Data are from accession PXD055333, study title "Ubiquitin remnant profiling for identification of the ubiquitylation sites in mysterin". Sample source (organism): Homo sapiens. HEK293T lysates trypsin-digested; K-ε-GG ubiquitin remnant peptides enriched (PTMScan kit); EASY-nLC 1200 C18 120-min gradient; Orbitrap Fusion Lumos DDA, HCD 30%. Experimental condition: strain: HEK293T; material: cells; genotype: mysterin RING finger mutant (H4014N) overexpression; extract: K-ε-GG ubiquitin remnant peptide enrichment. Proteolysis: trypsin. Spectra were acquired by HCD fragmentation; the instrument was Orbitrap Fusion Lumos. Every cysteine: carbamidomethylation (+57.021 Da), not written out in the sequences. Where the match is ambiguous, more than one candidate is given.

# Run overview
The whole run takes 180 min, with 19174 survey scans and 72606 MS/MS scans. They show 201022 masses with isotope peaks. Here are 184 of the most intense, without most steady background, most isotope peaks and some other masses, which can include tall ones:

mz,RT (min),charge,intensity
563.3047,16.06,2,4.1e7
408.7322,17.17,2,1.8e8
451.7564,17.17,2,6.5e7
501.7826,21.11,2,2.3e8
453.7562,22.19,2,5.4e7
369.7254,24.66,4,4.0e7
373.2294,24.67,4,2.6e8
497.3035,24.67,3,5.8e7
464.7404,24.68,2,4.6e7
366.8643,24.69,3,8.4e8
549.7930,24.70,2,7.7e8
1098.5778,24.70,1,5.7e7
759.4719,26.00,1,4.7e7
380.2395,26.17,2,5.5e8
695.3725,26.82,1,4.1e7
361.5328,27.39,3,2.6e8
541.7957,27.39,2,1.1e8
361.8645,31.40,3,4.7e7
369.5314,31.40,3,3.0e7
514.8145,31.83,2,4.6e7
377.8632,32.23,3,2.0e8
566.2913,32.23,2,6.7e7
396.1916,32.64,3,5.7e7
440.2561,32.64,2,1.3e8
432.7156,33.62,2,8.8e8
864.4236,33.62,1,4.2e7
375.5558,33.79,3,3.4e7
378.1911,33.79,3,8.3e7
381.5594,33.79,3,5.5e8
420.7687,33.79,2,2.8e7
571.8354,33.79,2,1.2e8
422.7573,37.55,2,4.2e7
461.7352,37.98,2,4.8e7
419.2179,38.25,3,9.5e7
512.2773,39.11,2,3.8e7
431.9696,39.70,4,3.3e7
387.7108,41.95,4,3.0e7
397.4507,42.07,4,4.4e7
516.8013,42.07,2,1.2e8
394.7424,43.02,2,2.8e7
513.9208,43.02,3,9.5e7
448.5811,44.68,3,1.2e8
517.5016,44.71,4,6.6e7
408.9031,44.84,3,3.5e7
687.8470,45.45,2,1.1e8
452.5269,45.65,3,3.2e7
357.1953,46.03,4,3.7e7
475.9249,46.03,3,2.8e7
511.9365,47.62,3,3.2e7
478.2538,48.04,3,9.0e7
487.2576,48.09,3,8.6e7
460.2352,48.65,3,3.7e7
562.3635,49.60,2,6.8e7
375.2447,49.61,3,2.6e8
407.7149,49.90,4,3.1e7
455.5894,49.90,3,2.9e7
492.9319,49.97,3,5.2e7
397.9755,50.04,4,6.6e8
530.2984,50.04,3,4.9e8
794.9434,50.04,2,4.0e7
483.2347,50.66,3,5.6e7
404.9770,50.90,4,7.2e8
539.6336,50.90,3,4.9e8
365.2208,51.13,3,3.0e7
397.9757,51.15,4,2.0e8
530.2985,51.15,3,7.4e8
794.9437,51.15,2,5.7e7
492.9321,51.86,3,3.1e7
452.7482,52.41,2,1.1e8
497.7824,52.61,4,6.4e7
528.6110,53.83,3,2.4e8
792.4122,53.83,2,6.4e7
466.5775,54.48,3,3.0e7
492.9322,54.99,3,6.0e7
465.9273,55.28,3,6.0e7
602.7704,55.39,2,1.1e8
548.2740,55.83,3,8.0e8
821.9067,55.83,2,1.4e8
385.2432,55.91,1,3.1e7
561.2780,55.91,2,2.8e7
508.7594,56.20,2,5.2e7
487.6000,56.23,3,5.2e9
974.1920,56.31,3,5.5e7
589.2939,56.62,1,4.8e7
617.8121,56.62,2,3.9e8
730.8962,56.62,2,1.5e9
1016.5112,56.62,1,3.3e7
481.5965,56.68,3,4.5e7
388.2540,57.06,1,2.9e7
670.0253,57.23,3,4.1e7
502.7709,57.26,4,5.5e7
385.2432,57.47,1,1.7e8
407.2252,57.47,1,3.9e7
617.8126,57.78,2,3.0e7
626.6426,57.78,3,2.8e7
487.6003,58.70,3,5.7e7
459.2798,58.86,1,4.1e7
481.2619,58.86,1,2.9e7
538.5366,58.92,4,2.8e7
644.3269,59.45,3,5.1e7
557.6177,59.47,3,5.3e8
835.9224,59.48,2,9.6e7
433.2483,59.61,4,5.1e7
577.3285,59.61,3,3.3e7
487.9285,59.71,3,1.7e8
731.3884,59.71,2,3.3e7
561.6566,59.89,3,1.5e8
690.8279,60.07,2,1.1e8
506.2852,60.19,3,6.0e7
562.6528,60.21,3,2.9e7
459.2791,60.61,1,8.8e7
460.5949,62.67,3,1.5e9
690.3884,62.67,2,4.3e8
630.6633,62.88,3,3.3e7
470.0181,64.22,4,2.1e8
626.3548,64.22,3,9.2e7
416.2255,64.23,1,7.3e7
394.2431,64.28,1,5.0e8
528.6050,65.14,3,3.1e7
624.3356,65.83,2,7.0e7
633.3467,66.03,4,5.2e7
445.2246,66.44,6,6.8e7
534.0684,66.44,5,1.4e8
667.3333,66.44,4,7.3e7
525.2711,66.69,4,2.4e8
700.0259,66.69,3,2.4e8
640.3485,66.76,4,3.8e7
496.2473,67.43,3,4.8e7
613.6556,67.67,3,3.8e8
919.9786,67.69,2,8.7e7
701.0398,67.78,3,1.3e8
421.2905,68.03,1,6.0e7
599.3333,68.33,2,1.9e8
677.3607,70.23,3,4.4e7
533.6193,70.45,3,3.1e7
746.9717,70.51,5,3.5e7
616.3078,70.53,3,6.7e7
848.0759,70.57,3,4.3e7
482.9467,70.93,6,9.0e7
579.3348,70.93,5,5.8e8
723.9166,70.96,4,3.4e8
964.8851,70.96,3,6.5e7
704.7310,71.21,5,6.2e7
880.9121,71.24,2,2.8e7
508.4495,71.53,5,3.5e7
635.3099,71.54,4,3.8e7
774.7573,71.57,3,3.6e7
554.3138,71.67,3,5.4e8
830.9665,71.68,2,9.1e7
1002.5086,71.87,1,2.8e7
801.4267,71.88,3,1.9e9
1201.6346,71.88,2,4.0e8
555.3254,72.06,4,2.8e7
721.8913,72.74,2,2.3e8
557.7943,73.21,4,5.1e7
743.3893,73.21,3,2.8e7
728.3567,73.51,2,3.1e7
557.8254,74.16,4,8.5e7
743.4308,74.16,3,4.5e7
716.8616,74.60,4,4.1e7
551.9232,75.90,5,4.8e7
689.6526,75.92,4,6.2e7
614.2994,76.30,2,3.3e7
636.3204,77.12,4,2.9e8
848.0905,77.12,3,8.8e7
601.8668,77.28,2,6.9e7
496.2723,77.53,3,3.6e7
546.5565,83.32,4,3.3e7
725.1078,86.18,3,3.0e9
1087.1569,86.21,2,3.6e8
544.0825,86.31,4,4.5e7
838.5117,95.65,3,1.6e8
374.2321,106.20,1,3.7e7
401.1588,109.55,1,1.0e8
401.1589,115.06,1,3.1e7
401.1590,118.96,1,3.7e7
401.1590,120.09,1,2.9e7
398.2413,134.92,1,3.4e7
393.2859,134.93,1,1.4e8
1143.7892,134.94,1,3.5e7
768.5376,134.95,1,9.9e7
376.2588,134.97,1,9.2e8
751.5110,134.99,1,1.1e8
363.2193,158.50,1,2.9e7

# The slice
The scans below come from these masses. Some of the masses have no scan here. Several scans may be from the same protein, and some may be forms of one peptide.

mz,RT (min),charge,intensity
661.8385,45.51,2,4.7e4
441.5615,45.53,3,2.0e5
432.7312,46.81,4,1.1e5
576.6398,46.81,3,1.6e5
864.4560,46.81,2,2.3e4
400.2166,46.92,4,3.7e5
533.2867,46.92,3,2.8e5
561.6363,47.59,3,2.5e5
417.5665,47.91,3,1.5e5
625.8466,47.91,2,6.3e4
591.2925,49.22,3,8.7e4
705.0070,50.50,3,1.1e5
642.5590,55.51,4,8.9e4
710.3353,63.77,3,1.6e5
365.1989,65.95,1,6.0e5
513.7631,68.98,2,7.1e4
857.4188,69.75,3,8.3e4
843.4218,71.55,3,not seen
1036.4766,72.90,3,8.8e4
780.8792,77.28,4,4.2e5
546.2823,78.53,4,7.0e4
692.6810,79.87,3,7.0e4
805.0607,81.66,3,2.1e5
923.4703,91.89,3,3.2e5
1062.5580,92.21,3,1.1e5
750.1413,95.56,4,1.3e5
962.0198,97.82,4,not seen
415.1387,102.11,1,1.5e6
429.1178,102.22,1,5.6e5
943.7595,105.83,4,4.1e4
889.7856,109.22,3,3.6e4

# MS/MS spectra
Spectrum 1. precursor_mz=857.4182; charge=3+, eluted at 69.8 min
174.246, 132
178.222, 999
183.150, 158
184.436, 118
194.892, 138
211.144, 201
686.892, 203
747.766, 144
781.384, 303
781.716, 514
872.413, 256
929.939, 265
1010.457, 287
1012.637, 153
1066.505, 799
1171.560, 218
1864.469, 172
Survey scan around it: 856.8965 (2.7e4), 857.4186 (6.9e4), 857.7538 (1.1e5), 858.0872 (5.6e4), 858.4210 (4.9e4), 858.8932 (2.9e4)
Peak assignments:
872.413: y7
929.939: y14++
1066.505: y16++
1171.560: y18++
781.384: y18+++
781.716: y18+++ isotope
Suggested sequence: LDPILCDCILEK(+114.04)NEQHTVMK
Confidence in the match: 35%
Could also be: LDPILCDCILEKNEQHTVMK(+114.04), 25%
Protein: Eukaryotic translation initiation factor 2D (EIF2D, P41214), if the peptide is right

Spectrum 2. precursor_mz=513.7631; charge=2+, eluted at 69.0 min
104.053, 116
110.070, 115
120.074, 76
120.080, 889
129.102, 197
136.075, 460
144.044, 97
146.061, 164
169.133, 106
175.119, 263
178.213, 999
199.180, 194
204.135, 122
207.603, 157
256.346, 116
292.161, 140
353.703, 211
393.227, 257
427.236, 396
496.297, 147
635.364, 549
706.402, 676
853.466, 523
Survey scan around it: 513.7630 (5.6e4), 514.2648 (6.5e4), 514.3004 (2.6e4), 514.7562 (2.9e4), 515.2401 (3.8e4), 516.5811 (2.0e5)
Peak assignments:
175.119: y1
393.227: y3
635.364: y4
706.402: y5
353.703: y5++
853.466: y6
427.236: y6++
146.061: a1
104.053: immonium M
120.080: immonium F
Suggested sequence: (+42.01)-MFAK(+114.04)AFR
Confidence in the match: 99%
Could also be: none
Protein: Eukaryotic translation initiation factor 2D (EIF2D, P41214)

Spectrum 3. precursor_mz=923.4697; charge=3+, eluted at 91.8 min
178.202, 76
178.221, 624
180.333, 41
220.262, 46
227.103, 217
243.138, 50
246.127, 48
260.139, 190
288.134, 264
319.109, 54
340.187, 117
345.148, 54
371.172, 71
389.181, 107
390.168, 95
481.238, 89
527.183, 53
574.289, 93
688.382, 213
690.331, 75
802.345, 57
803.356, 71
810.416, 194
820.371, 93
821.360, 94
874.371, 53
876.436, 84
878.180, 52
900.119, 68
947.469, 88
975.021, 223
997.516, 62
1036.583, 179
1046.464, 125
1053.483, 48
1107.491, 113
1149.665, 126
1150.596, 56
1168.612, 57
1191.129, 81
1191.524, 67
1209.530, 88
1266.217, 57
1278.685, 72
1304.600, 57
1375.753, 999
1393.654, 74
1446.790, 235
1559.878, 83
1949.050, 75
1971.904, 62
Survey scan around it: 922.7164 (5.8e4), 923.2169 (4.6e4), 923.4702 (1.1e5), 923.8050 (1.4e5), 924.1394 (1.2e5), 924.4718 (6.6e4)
Peak assignments:
481.238: y4
810.416: y6
1036.583: y8
1149.665: y9
1278.685: y10
1375.753: y11
688.382: y11++
1446.790: y12
1559.878: y13
1949.050: y16
975.021: y16++
288.134: b2
389.181: b3
820.371: b7
1046.464: b9
1209.530: b10
1393.654: b12
371.172: b3-H2O
802.345: b7-H2O
1191.524: b10-H2O
1304.600: b11-H2O
260.139: a2
227.103: PE internal
319.109: CGT internal
340.187: PEI internal
390.168: PEY internal
574.289: PEYLA internal
Suggested sequence: TWTLCGTPEYLAPEIILSK(+114.04)GYNK
Confidence in the match: 99%
Could also be: none
Protein: cAMP-dependent protein kinase catalytic subunit alpha (PRKACA, P17612) (or a close relative)

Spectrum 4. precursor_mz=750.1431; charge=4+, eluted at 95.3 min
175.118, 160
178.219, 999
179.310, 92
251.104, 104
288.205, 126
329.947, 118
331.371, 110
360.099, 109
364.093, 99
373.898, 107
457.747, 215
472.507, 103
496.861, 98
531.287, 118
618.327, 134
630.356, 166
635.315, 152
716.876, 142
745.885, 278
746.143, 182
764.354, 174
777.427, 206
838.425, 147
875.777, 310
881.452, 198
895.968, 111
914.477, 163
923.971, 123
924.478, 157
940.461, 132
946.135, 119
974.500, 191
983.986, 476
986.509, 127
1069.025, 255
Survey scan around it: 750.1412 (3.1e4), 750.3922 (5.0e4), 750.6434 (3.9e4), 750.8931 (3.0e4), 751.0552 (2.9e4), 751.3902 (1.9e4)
Peak assignments:
175.118: y1
288.205: y2
531.287: y4
630.356: y5
777.427: y6
914.477: y7
457.747: y7++
716.876: y12++
923.971: y16++
974.500: y17++
838.425: y22+++
881.452: y23+++
618.327: b10-NH3++
745.885: p-NH3++++
924.478: y16++ isotope
Suggested sequence: LK(+114.04)EDLLSHTTAELNYGLAHFVNEIR
Confidence in the match: 90%
Could also be: none
Protein: Zinc finger MYM-type protein 2 (ZMYM2, Q9UBW7)

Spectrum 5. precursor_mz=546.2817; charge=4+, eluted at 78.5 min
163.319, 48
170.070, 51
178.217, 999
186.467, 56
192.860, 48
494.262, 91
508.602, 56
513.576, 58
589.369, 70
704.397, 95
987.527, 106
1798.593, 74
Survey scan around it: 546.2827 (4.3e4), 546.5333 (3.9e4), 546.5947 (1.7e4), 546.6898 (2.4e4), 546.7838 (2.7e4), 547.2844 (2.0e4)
Peak assignments:
589.369: y5
704.397: y6
987.527: y8
494.262: y8++
Suggested sequence: NEQHTVMK(+114.04)LPWDSLLTR
Confidence in the match: 60%
Could also be: none
Protein: Eukaryotic translation initiation factor 2D (EIF2D, P41214), if the peptide is right

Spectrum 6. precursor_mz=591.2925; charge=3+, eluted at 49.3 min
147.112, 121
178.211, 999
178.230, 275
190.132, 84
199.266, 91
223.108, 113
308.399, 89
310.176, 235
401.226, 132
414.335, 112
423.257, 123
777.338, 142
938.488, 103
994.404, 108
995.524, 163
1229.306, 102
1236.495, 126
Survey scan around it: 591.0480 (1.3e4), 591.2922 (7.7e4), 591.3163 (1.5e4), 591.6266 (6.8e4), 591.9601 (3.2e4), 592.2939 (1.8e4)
Peak assignments:
147.112: y1
310.176: y2
423.257: y3
995.524: y7
401.226: b3
777.338: b6
994.404: b8
Suggested sequence: RPFCSEGCK(+114.04)LLYK
Confidence in the match: 99%
Could also be: none
Protein: Zinc finger MYM-type protein 2 (ZMYM2, Q9UBW7)

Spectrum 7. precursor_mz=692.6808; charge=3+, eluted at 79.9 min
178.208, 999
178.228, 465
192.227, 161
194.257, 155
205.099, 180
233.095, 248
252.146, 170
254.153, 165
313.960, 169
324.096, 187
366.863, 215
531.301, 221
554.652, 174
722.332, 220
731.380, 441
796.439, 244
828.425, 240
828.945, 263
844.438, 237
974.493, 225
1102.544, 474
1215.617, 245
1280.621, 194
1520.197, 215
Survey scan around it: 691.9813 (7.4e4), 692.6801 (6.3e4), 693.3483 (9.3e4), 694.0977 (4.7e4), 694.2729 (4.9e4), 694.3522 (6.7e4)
Peak assignments:
531.301: y3
731.380: y5
1102.544: y8
1215.617: y9
828.425: y13++
233.095: b2
974.493: b9
205.099: a2
Suggested sequence: MTSTPETLLEEIEAK(+114.04)NR
Confidence in the match: 90%
Could also be: none
Protein: Regulator of nonsense transcripts 3B (UPF3B, Q9BZI7)

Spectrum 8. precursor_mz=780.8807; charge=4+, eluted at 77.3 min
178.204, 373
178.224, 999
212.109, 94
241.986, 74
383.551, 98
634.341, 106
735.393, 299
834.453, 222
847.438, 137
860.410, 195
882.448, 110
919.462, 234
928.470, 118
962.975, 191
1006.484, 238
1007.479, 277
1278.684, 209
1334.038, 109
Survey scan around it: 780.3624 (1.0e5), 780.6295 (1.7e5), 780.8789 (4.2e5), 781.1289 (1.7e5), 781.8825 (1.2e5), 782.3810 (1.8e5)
Peak assignments: none made
Suggested sequence: unknown

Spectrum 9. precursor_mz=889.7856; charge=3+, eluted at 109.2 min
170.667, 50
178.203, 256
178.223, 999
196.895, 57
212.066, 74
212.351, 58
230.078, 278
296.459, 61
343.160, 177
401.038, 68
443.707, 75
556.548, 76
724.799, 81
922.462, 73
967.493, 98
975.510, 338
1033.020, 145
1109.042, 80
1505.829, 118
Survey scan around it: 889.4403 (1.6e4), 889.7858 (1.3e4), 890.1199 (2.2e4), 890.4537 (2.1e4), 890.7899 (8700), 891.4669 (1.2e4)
Peak assignments:
975.510: y15++
1033.020: y16++
230.078: b2
343.160: b3
212.066: b2-H2O
Suggested sequence: DNIFIDPGYQTFEQELNK(+114.04)ILR
Confidence in the match: 60%
Could also be: none
Protein: Zinc finger MYM-type protein 2 (ZMYM2, Q9UBW7), if the peptide is right

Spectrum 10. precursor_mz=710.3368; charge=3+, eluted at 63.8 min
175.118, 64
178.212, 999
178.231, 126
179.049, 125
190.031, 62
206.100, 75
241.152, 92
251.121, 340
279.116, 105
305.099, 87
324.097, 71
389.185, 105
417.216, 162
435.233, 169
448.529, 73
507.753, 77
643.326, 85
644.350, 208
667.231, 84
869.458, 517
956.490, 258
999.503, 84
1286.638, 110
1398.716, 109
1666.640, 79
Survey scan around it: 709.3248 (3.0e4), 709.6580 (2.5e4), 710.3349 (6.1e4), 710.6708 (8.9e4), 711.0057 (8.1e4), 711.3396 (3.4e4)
Peak assignments:
175.118: y1
417.216: y3
644.350: y5
869.458: y7
435.233: y7++
956.490: y8
643.326: y10++
279.116: b2
251.121: a2
Suggested sequence: MFECYLSK(+114.04)SPQNLNQR
Confidence in the match: 90%
Could also be: none
Protein: Zinc finger MYM-type protein 2 (ZMYM2, Q9UBW7)

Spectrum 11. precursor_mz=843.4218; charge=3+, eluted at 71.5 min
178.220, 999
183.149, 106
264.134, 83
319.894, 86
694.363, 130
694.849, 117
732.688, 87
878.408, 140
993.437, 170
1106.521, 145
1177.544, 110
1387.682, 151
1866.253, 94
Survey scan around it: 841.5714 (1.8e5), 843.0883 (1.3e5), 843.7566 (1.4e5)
Peak assignments:
878.408: y8
993.437: y9
1106.521: y10
1177.544: y11
1387.682: y13
694.363: y13++
Suggested sequence: SGNK(+114.04)SSPPSIAPLALDSADLSEEK at M+1
Confidence in the match: 60%
Could also be: none
Protein: Eukaryotic translation initiation factor 2D (EIF2D, P41214), if the peptide is right

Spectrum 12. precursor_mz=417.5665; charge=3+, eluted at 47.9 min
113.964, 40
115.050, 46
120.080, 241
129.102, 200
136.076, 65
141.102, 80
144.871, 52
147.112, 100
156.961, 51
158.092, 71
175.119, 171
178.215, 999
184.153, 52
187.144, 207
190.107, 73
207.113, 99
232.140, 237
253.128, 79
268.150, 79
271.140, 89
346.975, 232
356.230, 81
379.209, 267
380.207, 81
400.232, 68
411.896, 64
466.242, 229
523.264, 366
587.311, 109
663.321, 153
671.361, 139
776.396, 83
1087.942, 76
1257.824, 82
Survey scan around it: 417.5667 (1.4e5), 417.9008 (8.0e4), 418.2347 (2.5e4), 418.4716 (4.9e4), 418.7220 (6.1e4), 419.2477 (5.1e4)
Peak assignments:
175.119: y1
232.140: y2
379.209: y3
190.107: y3++
466.242: y4
523.264: y5
356.230: b2
158.092: y1-NH3
253.128: y5-H2O++
663.321: y7-H2O
411.896: p-NH3+++
120.080: immonium F
Suggested sequence: IK(+114.04)TLGTGSFGR
Confidence in the match: 99%
Could also be: none
Protein: cAMP-dependent protein kinase catalytic subunit alpha (PRKACA, P17612)

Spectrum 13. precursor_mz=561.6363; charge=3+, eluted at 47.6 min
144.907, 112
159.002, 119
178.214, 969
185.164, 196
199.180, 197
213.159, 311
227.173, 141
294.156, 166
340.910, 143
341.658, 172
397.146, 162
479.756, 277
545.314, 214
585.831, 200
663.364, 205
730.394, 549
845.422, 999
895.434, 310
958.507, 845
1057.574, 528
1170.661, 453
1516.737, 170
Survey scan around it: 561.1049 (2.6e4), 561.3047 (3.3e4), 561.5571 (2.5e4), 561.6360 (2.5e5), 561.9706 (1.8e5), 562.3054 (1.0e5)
Peak assignments:
545.314: y3
730.394: y5
845.422: y6
958.507: y7
479.756: y7++
1057.574: y8
1170.661: y9
585.831: y9++
397.146: b5-NH3
185.164: VL-CO internal
213.159: VL internal
Suggested sequence: GAGNNVLVIDGQQK(+114.04)R
Confidence in the match: 90%
Could also be: none
Protein: Zinc finger MYM-type protein 2 (ZMYM2, Q9UBW7)

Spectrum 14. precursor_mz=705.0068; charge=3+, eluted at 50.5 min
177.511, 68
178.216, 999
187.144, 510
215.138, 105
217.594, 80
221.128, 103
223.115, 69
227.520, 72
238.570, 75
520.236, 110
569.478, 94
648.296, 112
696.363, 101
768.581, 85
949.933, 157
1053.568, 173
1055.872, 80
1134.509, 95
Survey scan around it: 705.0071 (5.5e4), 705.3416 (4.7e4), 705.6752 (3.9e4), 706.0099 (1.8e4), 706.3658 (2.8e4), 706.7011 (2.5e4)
Peak assignments:
520.236: y5
648.296: y6
949.933: y16++
215.138: b2
187.144: a2
Suggested sequence: TITFTSSK(+114.04)NEELQGNDSK
Confidence in the match: 60%
Could also be: none
Protein: Zinc finger MYM-type protein 2 (ZMYM2, Q9UBW7), if the peptide is right

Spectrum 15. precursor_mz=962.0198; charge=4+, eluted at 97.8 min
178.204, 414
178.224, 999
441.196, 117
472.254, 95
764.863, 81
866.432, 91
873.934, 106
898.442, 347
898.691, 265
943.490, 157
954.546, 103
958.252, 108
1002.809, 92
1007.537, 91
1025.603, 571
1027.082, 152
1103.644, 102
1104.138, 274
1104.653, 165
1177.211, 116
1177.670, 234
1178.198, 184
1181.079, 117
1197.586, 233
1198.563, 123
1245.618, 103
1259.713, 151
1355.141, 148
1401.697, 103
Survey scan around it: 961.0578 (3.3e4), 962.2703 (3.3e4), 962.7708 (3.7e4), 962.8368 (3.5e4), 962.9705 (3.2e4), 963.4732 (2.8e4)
Peak assignments: none made
Suggested sequence: unidentified

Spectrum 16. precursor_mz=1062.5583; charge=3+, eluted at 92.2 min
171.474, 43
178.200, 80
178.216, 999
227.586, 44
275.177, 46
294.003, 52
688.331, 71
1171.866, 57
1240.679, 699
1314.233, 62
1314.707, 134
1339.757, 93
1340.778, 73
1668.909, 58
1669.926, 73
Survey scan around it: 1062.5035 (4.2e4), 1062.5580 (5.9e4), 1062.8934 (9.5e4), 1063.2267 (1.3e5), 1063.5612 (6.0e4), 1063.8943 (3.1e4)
Peak assignments:
1240.679: y10
1339.757: y11
1668.909: y14
688.331: b7-H2O
1669.926: y14 isotope
Suggested sequence: ADVTTAFPTLGTDQVSELVPGK(+114.04)EELNIVK
Confidence in the match: 55%
Could also be: none
Protein: Eukaryotic translation initiation factor 2D (EIF2D, P41214), if the peptide is right

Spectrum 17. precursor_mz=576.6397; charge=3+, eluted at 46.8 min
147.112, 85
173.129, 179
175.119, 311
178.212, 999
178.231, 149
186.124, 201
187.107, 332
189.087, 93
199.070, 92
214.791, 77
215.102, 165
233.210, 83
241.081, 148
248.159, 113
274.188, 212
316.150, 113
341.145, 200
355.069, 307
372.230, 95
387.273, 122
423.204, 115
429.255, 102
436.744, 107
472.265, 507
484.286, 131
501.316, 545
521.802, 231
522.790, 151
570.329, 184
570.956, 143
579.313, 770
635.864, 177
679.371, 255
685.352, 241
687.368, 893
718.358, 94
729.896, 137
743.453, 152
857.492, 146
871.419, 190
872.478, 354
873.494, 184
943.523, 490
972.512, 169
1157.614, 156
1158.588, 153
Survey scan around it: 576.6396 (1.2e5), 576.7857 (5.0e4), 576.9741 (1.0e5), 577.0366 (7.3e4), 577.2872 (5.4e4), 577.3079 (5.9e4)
Peak assignments:
175.119: y1
274.188: y2
387.273: y3
501.316: y4
743.453: y5
372.230: y5++
857.492: y6
429.255: y6++
972.512: y7
1158.588: y9
570.329: b5
685.352: b6
871.419: b8
484.286: y4-NH3
341.145: b3-NH3
570.956: p-NH3+++
Suggested sequence: KNDLVDADNK(+114.04)NLVR
Confidence in the match: 99%
Could also be: none
Protein: Eukaryotic translation initiation factor 2D (EIF2D, P41214)

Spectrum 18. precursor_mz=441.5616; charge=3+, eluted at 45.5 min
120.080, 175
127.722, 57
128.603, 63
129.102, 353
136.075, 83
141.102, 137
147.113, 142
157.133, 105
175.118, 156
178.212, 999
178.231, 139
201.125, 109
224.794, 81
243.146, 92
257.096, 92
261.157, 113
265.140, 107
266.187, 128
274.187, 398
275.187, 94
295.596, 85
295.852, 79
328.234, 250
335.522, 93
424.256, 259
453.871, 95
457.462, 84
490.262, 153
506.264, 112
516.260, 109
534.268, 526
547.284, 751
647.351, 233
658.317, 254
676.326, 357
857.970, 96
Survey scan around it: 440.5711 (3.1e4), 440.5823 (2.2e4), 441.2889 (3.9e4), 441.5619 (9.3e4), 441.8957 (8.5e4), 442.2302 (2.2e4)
Peak assignments:
175.118: y1
274.187: y2
490.262: y4
547.284: y5
676.326: y6
534.268: b4
647.351: b5
265.140: y5-H2O++
658.317: y6-H2O
516.260: b4-H2O
120.080: immonium F
Suggested sequence: K(+114.04)GSFLEGSEVR
Confidence in the match: 99%
Could also be: none
Protein: Eukaryotic translation initiation factor 2D (EIF2D, P41214)

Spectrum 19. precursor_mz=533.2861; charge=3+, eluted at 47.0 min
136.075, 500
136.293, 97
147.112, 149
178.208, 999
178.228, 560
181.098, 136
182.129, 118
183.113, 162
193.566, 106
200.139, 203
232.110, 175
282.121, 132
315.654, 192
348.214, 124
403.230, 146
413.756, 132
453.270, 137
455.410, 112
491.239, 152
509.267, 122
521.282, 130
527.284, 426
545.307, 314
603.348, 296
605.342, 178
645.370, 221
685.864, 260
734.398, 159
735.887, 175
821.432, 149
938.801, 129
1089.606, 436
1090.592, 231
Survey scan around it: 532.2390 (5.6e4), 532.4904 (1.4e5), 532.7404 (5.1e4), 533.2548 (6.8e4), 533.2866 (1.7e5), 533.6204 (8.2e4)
Peak assignments:
403.230: y3
645.370: y4
453.270: y6++
1089.606: y8
545.307: y8++
685.864: y11++
491.239: b5-H2O
200.139: a2
527.284: p-H2O+++
282.121: GSH internal
Suggested sequence: QVGSHPSFLK(+114.04)EVR
Confidence in the match: 90%
Could also be: none
Protein: Zinc finger MYM-type protein 2 (ZMYM2, Q9UBW7)

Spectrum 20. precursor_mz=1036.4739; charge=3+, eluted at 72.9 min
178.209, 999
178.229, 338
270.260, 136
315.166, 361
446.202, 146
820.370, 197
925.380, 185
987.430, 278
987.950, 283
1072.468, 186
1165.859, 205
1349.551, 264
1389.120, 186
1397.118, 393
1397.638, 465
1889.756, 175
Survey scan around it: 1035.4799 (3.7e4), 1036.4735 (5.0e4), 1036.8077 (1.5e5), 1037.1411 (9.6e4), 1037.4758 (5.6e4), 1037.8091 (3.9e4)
Peak assignments:
925.380: y8
1072.468: y9
1349.551: y11
987.430: y16++
1397.118: y23++
315.166: b3
Suggested sequence: NSLPQYQATMPDGK(+114.04)LYNFCNSSCVAK
Confidence in the match: 60%
Could also be: none
Protein: Zinc finger MYM-type protein 2 (ZMYM2, Q9UBW7), if the peptide is right

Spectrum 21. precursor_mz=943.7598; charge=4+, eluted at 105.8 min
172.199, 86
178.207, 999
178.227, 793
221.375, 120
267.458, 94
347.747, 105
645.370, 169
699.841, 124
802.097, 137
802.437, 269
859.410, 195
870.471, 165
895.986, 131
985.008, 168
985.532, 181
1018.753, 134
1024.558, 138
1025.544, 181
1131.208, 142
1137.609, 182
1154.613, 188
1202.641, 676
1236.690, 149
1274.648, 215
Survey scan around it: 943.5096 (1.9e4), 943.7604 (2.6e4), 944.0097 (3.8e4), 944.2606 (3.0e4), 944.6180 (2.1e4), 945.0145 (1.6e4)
Peak assignments:
645.370: y6
1274.648: y12
985.008: y17++
1202.641: y22++
802.097: y22+++
870.471: b9
1024.558: b11
1236.690: b13
802.437: y22+++ isotope
Suggested sequence: LVGGADLMLPGLVMPPAGLPQVQK(+114.04)GDLCAISLVGNR at M+1
Confidence in the match: 60%
Could also be: none
Protein: Eukaryotic translation initiation factor 2D (EIF2D, P41214), if the peptide is right

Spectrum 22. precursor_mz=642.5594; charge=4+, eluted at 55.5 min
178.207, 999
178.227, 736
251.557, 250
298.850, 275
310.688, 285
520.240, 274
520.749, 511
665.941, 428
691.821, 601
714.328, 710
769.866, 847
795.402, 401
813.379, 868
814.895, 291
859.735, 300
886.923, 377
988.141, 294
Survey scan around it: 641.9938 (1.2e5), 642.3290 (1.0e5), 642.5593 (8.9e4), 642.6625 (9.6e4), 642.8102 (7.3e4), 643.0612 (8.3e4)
Peak assignments:
691.821: y10++
769.866: y12++
813.379: y13++
886.923: y14++
795.402: b7
Suggested sequence: TLHETVNFSGVK(+114.04)RPFCSEGCK
Confidence in the match: 45%
Could also be: TLHETVNFSGVKRPFCSEGCK(+114.04), 15%
Protein: Zinc finger MYM-type protein 2 (ZMYM2, Q9UBW7), if the peptide is right

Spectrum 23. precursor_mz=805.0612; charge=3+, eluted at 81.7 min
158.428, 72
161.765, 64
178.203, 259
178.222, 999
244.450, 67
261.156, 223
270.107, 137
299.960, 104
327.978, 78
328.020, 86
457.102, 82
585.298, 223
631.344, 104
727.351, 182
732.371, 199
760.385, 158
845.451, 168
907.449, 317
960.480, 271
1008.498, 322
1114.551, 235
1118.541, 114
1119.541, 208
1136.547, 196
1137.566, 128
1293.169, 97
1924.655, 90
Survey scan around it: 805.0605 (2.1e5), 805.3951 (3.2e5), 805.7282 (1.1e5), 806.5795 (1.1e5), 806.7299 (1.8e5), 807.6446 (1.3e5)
Peak assignments:
261.156: y2
631.344: y5
760.385: y6
907.449: y7
1008.498: y8
1136.547: y9
727.351: y12++
585.298: b4
732.371: b5
845.451: b6
960.480: b7
1114.551: b9
1118.541: y9-H2O
270.107: DPG internal
Suggested sequence: K(+114.04)DNIFIDPGYQTFEQELNK
Confidence in the match: 99%
Could also be: none
Protein: Zinc finger MYM-type protein 2 (ZMYM2, Q9UBW7)

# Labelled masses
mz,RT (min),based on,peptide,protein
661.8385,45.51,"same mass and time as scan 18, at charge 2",K(+114.04)GSFLEGSEVR,EIF2D
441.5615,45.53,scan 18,K(+114.04)GSFLEGSEVR,EIF2D
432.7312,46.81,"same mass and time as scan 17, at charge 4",KNDLVDADNK(+114.04)NLVR,EIF2D
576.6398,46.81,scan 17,KNDLVDADNK(+114.04)NLVR,EIF2D
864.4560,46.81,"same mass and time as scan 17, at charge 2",KNDLVDADNK(+114.04)NLVR,EIF2D
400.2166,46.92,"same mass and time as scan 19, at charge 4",QVGSHPSFLK(+114.04)EVR,ZMYM2
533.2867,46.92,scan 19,QVGSHPSFLK(+114.04)EVR,ZMYM2
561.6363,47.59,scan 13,GAGNNVLVIDGQQK(+114.04)R,ZMYM2
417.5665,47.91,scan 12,IK(+114.04)TLGTGSFGR,PRKACA
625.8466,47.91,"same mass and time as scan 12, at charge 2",IK(+114.04)TLGTGSFGR,PRKACA
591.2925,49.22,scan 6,RPFCSEGCK(+114.04)LLYK,ZMYM2
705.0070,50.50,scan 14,TITFTSSK(+114.04)NEELQGNDSK (uncertain),"ZMYM2, if the peptide is right"
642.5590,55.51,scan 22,TLHETVNFSGVK(+114.04)RPFCSEGCK (only a guess),"ZMYM2, if the peptide is right"
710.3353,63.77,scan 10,MFECYLSK(+114.04)SPQNLNQR,ZMYM2
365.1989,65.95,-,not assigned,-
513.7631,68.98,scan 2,(+42.01)-MFAK(+114.04)AFR,EIF2D
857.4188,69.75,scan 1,LDPILCDCILEK(+114.04)NEQHTVMK (only a guess),"EIF2D, if the peptide is right"
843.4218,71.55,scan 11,SGNK(+114.04)SSPPSIAPLALDSADLSEEK at M+1 (uncertain),"EIF2D, if the peptide is right"
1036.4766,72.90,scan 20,NSLPQYQATMPDGK(+114.04)LYNFCNSSCVAK (uncertain),"ZMYM2, if the peptide is right"
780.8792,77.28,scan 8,not assigned,-
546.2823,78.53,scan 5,NEQHTVMK(+114.04)LPWDSLLTR (uncertain),"EIF2D, if the peptide is right"
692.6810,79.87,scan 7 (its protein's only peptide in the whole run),MTSTPETLLEEIEAK(+114.04)NR,UPF3B (rests on one peptide)
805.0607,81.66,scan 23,K(+114.04)DNIFIDPGYQTFEQELNK,ZMYM2
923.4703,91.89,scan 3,TWTLCGTPEYLAPEIILSK(+114.04)GYNK,PRKACA (or a close relative)
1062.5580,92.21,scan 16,ADVTTAFPTLGTDQVSELVPGK(+114.04)EELNIVK (uncertain),"EIF2D, if the peptide is right"
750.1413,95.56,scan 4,LK(+114.04)EDLLSHTTAELNYGLAHFVNEIR,ZMYM2
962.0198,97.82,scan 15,not assigned,-
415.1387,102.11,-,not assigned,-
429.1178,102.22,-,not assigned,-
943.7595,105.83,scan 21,LVGGADLMLPGLVMPPAGLPQVQK(+114.04)GDLCAISLVGNR at M+1 (uncertain),"EIF2D, if the peptide is right"
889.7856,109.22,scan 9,DNIFIDPGYQTFEQELNK(+114.04)ILR (uncertain),"ZMYM2, if the peptide is right"

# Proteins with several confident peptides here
- Scans 2, 17 and 18: 3 peptides of Eukaryotic translation initiation factor 2D (EIF2D, P41214). These scans cover residues 1-7, 402-412 and 421-434 of its 584 residues. Scans 1, 5, 11, 16 and 21 may belong here too.
- Scans 3 and 12: 2 peptides of cAMP-dependent protein kinase catalytic subunit alpha (PRKACA, P17612). These scans cover residues 47-57 and 196-218 of its 351 residues. 1 of the peptides could also come from a close relative.
- Scans 4, 6, 10, 13, 19 and 23: 6 peptides of Zinc finger MYM-type protein 2 (ZMYM2, Q9UBW7). These scans cover residues 478-492, 504-516, 701-713, 1106-1130, 1159-1177 and 1306-1321 of its 1377 residues. Scans 9, 14, 20 and 22 may belong here too.